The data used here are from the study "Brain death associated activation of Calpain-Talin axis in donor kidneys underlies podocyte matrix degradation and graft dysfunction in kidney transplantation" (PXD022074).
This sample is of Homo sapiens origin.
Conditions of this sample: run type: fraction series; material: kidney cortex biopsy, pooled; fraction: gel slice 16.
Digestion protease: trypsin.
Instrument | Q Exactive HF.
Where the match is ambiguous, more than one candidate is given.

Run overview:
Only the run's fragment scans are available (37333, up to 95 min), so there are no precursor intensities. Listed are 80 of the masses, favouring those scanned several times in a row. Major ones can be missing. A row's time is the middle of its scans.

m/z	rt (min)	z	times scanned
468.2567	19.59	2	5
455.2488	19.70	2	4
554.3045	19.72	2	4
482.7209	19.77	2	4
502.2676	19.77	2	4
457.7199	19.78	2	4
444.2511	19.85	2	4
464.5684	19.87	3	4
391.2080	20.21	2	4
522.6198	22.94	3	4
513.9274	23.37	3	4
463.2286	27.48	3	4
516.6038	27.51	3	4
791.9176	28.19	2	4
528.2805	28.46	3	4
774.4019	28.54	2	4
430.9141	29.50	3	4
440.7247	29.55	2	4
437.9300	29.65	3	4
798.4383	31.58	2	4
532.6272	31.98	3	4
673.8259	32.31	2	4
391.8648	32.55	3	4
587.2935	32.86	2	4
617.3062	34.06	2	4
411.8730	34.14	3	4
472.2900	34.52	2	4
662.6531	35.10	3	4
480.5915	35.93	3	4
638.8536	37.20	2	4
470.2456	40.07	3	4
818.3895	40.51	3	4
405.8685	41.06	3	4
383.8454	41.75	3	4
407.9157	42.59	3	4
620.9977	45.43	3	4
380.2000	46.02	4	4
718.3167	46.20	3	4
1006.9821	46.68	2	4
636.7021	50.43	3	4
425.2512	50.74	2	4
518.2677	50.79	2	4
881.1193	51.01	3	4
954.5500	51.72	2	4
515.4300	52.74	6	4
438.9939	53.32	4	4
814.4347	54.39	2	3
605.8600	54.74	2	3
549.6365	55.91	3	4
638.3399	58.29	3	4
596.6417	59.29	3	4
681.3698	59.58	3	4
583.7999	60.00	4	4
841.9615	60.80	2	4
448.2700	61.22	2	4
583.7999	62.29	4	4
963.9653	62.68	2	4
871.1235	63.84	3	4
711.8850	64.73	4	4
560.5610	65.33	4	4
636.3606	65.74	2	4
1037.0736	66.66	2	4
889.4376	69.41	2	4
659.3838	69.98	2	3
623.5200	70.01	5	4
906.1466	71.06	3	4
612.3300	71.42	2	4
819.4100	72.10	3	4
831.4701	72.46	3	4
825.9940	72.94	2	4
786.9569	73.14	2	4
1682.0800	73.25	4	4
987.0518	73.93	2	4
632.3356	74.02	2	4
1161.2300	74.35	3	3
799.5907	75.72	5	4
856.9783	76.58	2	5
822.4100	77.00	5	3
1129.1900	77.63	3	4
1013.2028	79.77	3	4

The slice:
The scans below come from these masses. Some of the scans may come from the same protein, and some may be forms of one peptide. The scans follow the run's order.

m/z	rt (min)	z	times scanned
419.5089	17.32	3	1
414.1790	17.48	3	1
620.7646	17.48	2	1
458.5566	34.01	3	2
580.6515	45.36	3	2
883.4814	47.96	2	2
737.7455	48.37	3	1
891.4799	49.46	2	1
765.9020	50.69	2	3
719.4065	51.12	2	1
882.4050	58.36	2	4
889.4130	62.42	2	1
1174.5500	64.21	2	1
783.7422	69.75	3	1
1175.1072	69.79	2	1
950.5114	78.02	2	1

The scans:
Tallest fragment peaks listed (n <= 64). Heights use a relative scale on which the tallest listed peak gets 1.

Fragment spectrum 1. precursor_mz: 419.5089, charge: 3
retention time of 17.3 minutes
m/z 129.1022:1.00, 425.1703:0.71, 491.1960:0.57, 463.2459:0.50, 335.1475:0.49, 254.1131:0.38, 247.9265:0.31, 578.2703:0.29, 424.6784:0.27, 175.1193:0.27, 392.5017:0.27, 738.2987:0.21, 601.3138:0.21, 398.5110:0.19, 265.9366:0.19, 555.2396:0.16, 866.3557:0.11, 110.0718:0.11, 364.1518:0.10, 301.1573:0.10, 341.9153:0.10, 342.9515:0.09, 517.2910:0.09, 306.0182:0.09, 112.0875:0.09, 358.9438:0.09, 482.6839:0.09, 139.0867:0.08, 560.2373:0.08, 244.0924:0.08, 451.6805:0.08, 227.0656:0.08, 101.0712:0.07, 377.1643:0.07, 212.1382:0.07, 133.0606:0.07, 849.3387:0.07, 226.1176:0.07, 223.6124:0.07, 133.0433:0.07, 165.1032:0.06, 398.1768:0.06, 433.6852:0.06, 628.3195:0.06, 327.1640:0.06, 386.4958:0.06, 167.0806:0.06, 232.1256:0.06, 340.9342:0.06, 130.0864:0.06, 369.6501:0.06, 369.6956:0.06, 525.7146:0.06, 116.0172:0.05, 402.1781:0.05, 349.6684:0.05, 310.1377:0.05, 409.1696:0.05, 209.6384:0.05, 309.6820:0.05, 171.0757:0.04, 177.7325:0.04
Likeliest peptide: M(+15.99)KDQC(+57.02)DKC(+57.02)R - highly likely
From: Clusterin (CLU, P10909)
Peak identities:
101.0712,immonium Q
112.0875,immonium R-NH3
133.0433,immonium C(cam)
175.1193,y1
212.1382,b2-CH4SO
223.6124,y3-NH3++
232.1256,y3++
244.0924,DQ internal
327.1640,b3-CH4SO
335.1475,y2
369.6501,y5++
398.1768,p-CH4SO+++
424.6784,y6-H2O++
425.1703,y6-NH3++
433.6852,y6++
463.2459,y3
482.6839,y7-NH3++
491.1960,y7++
555.2396,y8++
578.2703,y4
738.2987,y5
849.3387,y6-NH3
866.3557,y6

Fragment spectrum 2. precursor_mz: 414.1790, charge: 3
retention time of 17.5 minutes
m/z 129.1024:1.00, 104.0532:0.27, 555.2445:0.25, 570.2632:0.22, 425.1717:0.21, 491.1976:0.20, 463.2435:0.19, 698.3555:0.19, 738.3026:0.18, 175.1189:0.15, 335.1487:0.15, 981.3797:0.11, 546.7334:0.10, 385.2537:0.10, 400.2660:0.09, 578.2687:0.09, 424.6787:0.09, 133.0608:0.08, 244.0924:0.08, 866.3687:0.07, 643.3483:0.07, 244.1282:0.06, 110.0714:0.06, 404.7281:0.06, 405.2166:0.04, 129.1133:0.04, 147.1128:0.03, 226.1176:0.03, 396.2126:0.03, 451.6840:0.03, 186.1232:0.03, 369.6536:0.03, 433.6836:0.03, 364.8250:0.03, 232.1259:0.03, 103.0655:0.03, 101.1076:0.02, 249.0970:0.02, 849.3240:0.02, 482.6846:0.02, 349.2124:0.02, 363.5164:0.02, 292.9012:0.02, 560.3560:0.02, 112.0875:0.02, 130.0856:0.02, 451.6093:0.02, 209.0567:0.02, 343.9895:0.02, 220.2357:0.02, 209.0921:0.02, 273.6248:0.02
Relative to scan 1, the neutral mass is about 15.99 Da lighter. Recurring here: scan 1's y3, y3++, y4, y5, y5++, y6++, y7++ and y8++.
Likeliest peptide: MKDQC(+57.02)DKC(+57.02)R - almost certain
From: Clusterin (CLU, P10909)
Peak identities:
101.1076,immonium K
104.0532,immonium M
112.0875,immonium R-NH3
129.1133,immonium R
175.1189,y1
232.1259,y3++
244.0924,DQ internal
244.1282,KD internal
335.1487,y2
369.6536,y5++
424.6787,y6-H2O++
425.1717,y6-NH3++
433.6836,y6++
463.2435,y3
482.6846,y7-NH3++
491.1976,y7++
546.7334,y8-NH3++
555.2445,y8++
578.2687,y4
738.3026,y5
981.3797,y7

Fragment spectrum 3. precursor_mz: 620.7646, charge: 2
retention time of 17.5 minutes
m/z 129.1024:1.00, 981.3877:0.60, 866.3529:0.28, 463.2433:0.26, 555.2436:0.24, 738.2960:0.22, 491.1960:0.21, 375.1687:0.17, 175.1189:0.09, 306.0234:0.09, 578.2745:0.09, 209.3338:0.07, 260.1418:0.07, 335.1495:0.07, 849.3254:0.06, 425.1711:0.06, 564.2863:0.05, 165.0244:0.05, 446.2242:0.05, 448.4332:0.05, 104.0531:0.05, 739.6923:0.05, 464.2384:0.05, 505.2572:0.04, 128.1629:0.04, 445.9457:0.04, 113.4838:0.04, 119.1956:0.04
The same neutral mass as scan 2, at another charge and at about the same time. Recurring here: that scan's y1, y2, y3, y4, y5, y7, y7++ and y8++.
Likeliest peptide: MKDQC(+57.02)DKC(+57.02)R - almost certain
From: Clusterin (CLU, P10909)
Peak identities:
104.0531,immonium M
175.1189,y1
260.1418,b2
335.1495,y2
375.1687,b3
425.1711,y6-NH3++
463.2433,y3
491.1960,y7++
555.2436,y8++
578.2745,y4
738.2960,y5
849.3254,y6-NH3
866.3529,y6
981.3877,y7

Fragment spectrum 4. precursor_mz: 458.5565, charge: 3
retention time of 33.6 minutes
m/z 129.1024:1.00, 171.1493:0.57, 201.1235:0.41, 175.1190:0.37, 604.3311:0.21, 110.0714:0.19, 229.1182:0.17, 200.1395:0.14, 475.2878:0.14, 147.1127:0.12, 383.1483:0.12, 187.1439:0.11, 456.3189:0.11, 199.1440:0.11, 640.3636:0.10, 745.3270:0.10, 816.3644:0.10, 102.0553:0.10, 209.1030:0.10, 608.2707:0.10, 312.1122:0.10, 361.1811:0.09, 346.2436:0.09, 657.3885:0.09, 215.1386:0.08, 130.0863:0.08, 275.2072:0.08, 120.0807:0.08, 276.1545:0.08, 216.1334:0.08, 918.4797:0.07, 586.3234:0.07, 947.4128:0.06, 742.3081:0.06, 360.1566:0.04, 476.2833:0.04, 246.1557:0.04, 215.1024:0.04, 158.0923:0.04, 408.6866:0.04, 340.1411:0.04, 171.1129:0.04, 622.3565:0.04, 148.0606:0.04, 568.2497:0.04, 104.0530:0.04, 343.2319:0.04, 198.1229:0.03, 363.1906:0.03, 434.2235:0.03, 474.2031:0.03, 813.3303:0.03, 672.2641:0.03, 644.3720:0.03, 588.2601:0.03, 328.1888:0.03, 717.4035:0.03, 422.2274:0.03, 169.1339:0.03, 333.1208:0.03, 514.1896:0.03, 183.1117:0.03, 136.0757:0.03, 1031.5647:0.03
Likeliest peptide: not identified

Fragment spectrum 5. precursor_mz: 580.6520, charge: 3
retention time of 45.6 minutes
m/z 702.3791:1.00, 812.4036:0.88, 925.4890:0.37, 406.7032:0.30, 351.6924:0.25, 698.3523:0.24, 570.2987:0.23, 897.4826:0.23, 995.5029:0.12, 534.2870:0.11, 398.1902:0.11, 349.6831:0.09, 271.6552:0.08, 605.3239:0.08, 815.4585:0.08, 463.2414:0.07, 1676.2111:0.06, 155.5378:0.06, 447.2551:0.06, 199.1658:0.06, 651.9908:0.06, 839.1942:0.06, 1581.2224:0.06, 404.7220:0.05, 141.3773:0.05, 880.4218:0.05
Likeliest peptide: DGRGALQNIIPASTGAAK - highly likely
From: Glyceraldehyde-3-phosphate dehydrogenase (GAPDH, P04406)
Peak identities:
349.6831,b7++
351.6924,y8++
398.1902,b8-NH3++
406.7032,b8++
447.2551,y5
463.2414,b9++
534.2870,y6
570.2987,b6
605.3239,y7
698.3523,b7
702.3791,y8
812.4036,b8
815.4585,y9
897.4826,a9
925.4890,b9

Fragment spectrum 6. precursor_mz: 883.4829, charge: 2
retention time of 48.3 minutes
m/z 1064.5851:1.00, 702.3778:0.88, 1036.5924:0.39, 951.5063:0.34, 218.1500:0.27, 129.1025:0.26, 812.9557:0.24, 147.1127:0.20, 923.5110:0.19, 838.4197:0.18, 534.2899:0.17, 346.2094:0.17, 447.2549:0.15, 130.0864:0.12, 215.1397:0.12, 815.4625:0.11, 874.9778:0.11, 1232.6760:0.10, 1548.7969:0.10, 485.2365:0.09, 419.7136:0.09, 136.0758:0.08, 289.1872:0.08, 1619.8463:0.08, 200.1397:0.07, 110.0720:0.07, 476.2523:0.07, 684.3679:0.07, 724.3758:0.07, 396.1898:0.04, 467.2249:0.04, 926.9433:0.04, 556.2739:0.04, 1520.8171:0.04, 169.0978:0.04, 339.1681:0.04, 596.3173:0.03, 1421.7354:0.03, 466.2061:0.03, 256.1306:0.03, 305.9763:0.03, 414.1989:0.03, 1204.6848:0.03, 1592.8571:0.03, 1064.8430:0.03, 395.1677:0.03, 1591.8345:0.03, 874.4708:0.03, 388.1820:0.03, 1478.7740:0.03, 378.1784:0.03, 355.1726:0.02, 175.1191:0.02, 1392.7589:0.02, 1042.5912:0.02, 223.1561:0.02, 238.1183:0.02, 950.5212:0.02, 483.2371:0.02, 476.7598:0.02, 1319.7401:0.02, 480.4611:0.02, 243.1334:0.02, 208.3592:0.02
Relative to scan 5, this peptide measures about 26.02 Da heavier. Recurring here: scan 5's y5, y6, y8 and y9. Shifted by that mass, divided by the ion's charge: that scan's b6 to 596.3173, b7 to 724.3758, b8 to 838.4197, b9 to 951.5063, b9++ to 476.2523.
Likeliest peptide: (+26.02)-DGRGALQNIIPASTGAAK - highly likely
From: Glyceraldehyde-3-phosphate dehydrogenase (GAPDH, P04406)
Peak identities:
129.1025,y1-H2O
130.0864,y1-NH3
147.1127,y1
169.0978,PA internal
200.1397,y2-H2O
218.1500,y2
238.1183,PAS-H2O internal
256.1306,PAS internal
289.1872,y3
346.2094,y4
355.1726,b3
395.1677,b4-NH3
414.1989,PASTG internal
447.2549,y5
466.2061,b5-NH3
476.2523,b9++
483.2371,b5
485.2365,PASTGA internal
534.2899,y6
596.3173,b6
684.3679,y8-H2O
702.3778,y8
724.3758,b7
812.9557,y17++
815.4625,y9
838.4197,b8
874.4708,p-H2O++
874.9778,p-NH3++
923.5110,a9
951.5063,b9
1036.5924,a10
1042.5912,y11
1064.5851,b10
1204.6848,a12
1232.6760,b12
1520.8171,a16
1548.7969,b16
1619.8463,b17

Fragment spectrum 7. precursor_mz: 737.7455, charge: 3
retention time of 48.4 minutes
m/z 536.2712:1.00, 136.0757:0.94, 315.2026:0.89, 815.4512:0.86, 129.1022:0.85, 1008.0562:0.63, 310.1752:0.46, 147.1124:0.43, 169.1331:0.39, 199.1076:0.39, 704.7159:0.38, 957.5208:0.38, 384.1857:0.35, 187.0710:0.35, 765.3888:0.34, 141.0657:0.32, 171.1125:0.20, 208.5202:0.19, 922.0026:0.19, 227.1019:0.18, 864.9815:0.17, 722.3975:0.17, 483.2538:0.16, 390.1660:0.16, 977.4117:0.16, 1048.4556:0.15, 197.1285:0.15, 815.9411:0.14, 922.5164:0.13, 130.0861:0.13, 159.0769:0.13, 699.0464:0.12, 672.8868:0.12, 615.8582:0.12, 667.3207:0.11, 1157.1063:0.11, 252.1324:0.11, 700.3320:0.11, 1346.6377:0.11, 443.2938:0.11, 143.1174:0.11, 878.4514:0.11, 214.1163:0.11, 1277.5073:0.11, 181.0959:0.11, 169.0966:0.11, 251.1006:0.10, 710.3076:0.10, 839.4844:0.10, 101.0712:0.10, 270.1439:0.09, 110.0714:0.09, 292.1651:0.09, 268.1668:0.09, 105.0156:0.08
Likeliest peptide: unknown

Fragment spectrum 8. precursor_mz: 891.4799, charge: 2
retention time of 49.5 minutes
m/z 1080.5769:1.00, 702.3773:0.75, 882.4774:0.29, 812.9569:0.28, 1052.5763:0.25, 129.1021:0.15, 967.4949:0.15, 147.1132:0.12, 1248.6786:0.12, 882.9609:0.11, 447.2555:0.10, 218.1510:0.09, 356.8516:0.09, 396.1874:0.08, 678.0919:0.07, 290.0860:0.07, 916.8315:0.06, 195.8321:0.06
Likeliest peptide: (+42.01)-DGRGALQNIIPASTGAAK - less likely
From: Glyceraldehyde-3-phosphate dehydrogenase (GAPDH, P04406), if the peptide is right
Peak identities:
129.1021,y1-H2O
147.1132,y1
218.1510,y2
447.2555,y5
702.3773,y8
812.9569,y17++
882.4774,p-H2O++
882.9609,p-NH3++
967.4949,b9
1080.5769,b10
1248.6786,b12

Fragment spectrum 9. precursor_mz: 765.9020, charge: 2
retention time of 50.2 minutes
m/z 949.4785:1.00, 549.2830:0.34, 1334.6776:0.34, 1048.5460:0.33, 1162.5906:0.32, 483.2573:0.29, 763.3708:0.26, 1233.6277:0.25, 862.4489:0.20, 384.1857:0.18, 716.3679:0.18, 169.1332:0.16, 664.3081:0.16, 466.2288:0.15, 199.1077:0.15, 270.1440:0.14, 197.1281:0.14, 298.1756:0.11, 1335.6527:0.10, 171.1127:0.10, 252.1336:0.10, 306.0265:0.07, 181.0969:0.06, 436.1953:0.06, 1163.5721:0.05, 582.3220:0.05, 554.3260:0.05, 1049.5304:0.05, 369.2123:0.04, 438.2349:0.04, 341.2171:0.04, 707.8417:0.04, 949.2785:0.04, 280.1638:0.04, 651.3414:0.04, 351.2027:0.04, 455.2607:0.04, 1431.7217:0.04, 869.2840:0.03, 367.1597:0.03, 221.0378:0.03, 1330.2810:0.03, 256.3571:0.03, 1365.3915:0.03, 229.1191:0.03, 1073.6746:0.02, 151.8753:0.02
Likeliest peptide: VPTANVSVVDLTC(+57.02)R - almost certain
From: Glyceraldehyde-3-phosphate dehydrogenase (GAPDH, P04406)
Peak identities:
169.1332,a2
171.1127,PT-CO internal
181.0969,PT-H2O internal
197.1281,b2
199.1077,PT internal
229.1191,DL internal
252.1336,PTA-H2O internal
270.1440,PTA internal
280.1638,b3-H2O
298.1756,b3
341.2171,a4
351.2027,b4-H2O
369.2123,b4
384.1857,PTAN internal
436.1953,y3
455.2607,a5
466.2288,b5-NH3
483.2573,b5
549.2830,y4
554.3260,a6
582.3220,b6
651.3414,b7-H2O
664.3081,y5
716.3679,y13++
763.3708,y6
862.4489,y7
949.4785,y8
1048.5460,y9
1162.5906,y10
1233.6277,y11
1334.6776,y12
1431.7217,y13

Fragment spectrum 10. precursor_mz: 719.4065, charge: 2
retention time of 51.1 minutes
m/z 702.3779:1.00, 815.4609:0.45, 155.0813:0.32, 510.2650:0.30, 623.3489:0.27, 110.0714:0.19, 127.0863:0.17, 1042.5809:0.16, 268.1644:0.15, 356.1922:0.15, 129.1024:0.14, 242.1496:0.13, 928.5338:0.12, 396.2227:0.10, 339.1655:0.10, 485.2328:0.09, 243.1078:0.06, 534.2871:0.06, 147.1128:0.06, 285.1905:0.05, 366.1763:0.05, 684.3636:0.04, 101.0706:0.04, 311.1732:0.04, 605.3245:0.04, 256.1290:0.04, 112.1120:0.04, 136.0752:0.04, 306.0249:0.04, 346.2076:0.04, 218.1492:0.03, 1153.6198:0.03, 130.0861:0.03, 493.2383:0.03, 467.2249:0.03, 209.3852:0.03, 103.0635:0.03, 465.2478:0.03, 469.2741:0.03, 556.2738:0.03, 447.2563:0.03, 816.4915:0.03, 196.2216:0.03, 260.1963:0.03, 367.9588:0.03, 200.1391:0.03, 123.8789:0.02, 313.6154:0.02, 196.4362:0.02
Against scan 6, this peptide measures about 328.15 Da lighter. The peaks in common include that scan's y1, y2, y4, y5, y6, y8, y9 and y11. Moved by the same mass: that scan's b5 to 155.0813 (b2 here), b6 to 268.1644 (b3 here), b7 to 396.2227 (b4 here), b8 to 510.2650 (b5 here), b9 to 623.3489 (b6 here).
Likeliest peptide: (+26.02)-GALQNIIPASTGAAK - highly likely
From: Glyceraldehyde-3-phosphate dehydrogenase (GAPDH, P04406)
Peak identities:
101.0706,immonium Q
127.0863,a2
129.1024,y1-H2O
130.0861,y1-NH3
147.1128,y1
155.0813,b2
200.1391,y2-H2O
218.1492,y2
242.1496,LQ internal
243.1078,QN internal
256.1290,PAS internal
268.1644,b3
346.2076,y4
356.1922,LQN internal
396.2227,b4
447.2563,y5
469.2741,LQNI internal
485.2328,PASTGA internal
493.2383,b5-NH3
510.2650,b5
534.2871,y6
605.3245,y7
623.3489,b6
684.3636,y8-H2O
702.3779,y8
815.4609,y9
1042.5809,y11
1153.6198,y12-NH3

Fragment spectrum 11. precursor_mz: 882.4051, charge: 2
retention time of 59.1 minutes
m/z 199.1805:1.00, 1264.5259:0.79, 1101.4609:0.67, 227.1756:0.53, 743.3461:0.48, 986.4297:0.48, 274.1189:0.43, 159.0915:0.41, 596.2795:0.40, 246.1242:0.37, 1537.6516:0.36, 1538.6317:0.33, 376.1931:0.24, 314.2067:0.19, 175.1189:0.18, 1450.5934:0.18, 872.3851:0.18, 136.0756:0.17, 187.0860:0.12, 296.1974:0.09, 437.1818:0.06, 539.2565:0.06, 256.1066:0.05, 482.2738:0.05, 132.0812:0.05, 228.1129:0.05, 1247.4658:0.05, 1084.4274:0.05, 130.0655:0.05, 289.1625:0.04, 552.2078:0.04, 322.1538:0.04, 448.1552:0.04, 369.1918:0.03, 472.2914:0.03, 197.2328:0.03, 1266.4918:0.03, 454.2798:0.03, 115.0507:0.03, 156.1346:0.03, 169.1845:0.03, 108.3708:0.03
Likeliest peptide: LISWYDNEFGYSNR - almost certain
From: Glyceraldehyde-3-phosphate dehydrogenase (GAPDH, P04406)
Peak identities:
136.0756,immonium Y
159.0915,immonium W
175.1189,y1
199.1805,a2
227.1756,b2
246.1242,SW-CO internal
256.1066,SW-H2O internal
274.1189,SW internal
289.1625,y2
296.1974,b3-H2O
314.2067,b3
376.1931,y3
437.1818,SWY internal
482.2738,b4-H2O
539.2565,y4
552.2078,SWYD internal
596.2795,y5
743.3461,y6
872.3851,y7
986.4297,y8
1084.4274,y9-NH3
1101.4609,y9
1264.5259,y10
1450.5934,y11
1537.6516,y12

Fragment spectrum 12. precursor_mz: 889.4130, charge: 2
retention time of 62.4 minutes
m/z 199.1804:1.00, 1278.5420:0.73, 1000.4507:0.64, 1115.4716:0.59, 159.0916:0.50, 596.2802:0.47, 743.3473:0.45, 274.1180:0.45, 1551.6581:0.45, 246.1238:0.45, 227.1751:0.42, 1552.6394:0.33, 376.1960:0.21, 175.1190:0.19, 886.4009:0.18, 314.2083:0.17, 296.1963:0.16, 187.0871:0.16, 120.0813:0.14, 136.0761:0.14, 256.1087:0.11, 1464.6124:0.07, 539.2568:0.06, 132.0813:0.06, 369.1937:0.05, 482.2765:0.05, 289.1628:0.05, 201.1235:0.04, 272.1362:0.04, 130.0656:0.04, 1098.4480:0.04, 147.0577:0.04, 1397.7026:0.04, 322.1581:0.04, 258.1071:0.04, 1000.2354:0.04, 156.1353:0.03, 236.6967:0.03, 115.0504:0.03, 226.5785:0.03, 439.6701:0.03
Relative to scan 11, this peptide measures about 14.02 Da heavier. Shared peaks include that scan's b2, b3, y1, y2, y3, y4, y5 and y6. Moved by the same mass: scan 11's y7 to 886.4009, y8 to 1000.4507, y9 to 1115.4716, y10 to 1278.5420, y11 to 1464.6124.
Likeliest peptide: LISWYDNE(+14.02)FGYSNR - highly likely
From: Glyceraldehyde-3-phosphate dehydrogenase (GAPDH, P04406)
Peak identities:
120.0813,immonium F
136.0761,immonium Y
159.0916,immonium W
175.1190,y1
199.1804,a2
201.1235,IS internal
227.1751,b2
246.1238,SW-CO internal
256.1087,SW-H2O internal
258.1071,NE(+14.02) internal
272.1362,y2-NH3
274.1180,SW internal
289.1628,y2
296.1963,b3-H2O
314.2083,b3
376.1960,y3
482.2765,b4-H2O
539.2568,y4
596.2802,y5
743.3473,y6
886.4009,y7
1000.4507,y8
1098.4480,y9-NH3
1115.4716,y9
1278.5420,y10
1464.6124,y11
1551.6581,y12

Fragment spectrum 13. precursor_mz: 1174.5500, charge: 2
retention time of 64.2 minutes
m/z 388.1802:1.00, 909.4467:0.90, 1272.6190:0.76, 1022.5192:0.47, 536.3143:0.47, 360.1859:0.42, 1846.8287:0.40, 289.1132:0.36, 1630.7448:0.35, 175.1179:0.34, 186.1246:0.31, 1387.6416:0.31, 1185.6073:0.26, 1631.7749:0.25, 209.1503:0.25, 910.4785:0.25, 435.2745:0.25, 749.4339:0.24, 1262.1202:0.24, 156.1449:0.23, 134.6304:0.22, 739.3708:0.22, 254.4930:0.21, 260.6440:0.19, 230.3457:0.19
Likeliest peptide: no reliable match

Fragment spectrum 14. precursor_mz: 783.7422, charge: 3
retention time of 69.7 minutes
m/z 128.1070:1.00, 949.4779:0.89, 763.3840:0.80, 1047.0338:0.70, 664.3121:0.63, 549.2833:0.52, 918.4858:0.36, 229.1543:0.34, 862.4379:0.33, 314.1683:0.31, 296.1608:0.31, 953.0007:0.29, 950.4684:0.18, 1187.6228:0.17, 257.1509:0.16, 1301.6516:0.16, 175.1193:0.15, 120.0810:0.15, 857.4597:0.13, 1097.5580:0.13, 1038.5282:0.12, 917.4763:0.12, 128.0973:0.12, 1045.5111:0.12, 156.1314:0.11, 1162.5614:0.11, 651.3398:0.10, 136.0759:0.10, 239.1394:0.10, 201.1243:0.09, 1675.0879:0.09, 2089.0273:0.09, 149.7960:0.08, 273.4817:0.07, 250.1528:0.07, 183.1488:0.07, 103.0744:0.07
Against scan 9, this peptide measures about 818.42 Da heavier. Recurring here: that scan's y4, y5, y6, y7 and y8. Moved by the same mass: that scan's b4 to 1187.6228 (b11 here), b5 to 1301.6516 (b12 here).
Likeliest peptide: (+42.01)-LTGMAFRVPTANVSVVDLTC(+57.02)R - more likely than not
From: Glyceraldehyde-3-phosphate dehydrogenase (GAPDH, P04406), if the peptide is right
Peak identities:
120.0810,immonium F
128.1070,a1
175.1193,y1
229.1543,a2
239.1394,b2-H2O
257.1509,b2
296.1608,b3-H2O
314.1683,b3
549.2833,y4
651.3398,b12++
664.3121,y5
763.3840,y6
862.4379,y7
917.4763,y16++
918.4858,b8
949.4779,y8
953.0007,y17++
1038.5282,y19-NH3++
1047.0338,y19++
1097.5580,y20++
1187.6228,b11
1301.6516,b12

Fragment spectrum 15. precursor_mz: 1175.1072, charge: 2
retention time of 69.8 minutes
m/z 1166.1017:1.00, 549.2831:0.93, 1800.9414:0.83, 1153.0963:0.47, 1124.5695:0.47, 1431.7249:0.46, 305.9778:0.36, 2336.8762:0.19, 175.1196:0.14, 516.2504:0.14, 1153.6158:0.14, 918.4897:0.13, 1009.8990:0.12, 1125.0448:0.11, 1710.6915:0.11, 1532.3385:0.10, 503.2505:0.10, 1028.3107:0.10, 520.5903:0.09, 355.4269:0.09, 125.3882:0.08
Likeliest peptide: (+26.02)-LTGM(+15.99)AFRVPTANVSVVDLTC(+57.02)R - less likely
From: Glyceraldehyde-3-phosphate dehydrogenase (GAPDH, P04406), if the peptide is right
Peak identities:
175.1196,y1
516.2504,b5
549.2831,y4
918.4897,b8
1166.1017,p-H2O++
1431.7249,y13
1800.9414,b17

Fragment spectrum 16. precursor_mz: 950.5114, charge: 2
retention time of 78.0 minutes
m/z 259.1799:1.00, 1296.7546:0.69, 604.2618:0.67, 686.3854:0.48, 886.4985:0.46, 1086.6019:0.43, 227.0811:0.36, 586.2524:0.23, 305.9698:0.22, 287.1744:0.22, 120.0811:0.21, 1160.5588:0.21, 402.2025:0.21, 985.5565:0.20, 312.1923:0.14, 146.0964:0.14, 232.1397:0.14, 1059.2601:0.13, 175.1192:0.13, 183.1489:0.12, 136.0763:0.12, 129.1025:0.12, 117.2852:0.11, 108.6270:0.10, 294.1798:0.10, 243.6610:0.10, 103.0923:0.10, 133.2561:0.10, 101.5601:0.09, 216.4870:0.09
Likeliest peptide: (+26.02)-LFDSDPITVTVPVEVSR - highly likely
From: Clusterin (CLU, P10909)
Peak identities:
120.0811,immonium F
175.1192,y1
259.1799,a2
287.1744,b2
294.1798,PIT-H2O internal
312.1923,PIT internal
402.2025,b3
586.2524,b5-H2O
604.2618,b5
686.3854,y6
886.4985,y8
1296.7546,y12

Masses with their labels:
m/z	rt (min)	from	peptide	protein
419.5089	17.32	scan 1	M(+15.99)KDQC(+57.02)DKC(+57.02)R	CLU
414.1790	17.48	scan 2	MKDQC(+57.02)DKC(+57.02)R	CLU
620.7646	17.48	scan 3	MKDQC(+57.02)DKC(+57.02)R	CLU
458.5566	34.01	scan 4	unassigned	-
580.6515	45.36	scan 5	DGRGALQNIIPASTGAAK	GAPDH
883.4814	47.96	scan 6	(+26.02)-DGRGALQNIIPASTGAAK	GAPDH
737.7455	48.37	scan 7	unassigned	-
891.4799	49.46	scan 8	(+42.01)-DGRGALQNIIPASTGAAK (only a guess)	GAPDH, if the peptide is right
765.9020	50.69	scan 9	VPTANVSVVDLTC(+57.02)R	GAPDH
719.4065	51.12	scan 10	(+26.02)-GALQNIIPASTGAAK	GAPDH
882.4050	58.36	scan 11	LISWYDNEFGYSNR	GAPDH
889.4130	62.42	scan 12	LISWYDNE(+14.02)FGYSNR	GAPDH
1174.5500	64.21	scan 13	unassigned	-
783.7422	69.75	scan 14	(+42.01)-LTGMAFRVPTANVSVVDLTC(+57.02)R (uncertain)	GAPDH, if the peptide is right
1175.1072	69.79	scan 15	(+26.02)-LTGM(+15.99)AFRVPTANVSVVDLTC(+57.02)R (only a guess)	GAPDH, if the peptide is right
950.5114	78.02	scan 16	(+26.02)-LFDSDPITVTVPVEVSR	CLU

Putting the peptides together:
- Scans 1, 2, 3 and 16: 2 peptides of Clusterin (CLU, P10909). These scans cover residues 298-306 and 409-425 of its 449 residues.
- Scans 5, 6, 9, 10, 11 and 12: 4 peptides of Glyceraldehyde-3-phosphate dehydrogenase (GAPDH, P04406). These scans cover residues 198-215, 235-248 and 310-323 of its 335 residues. Scans 8, 14 and 15 may belong here too.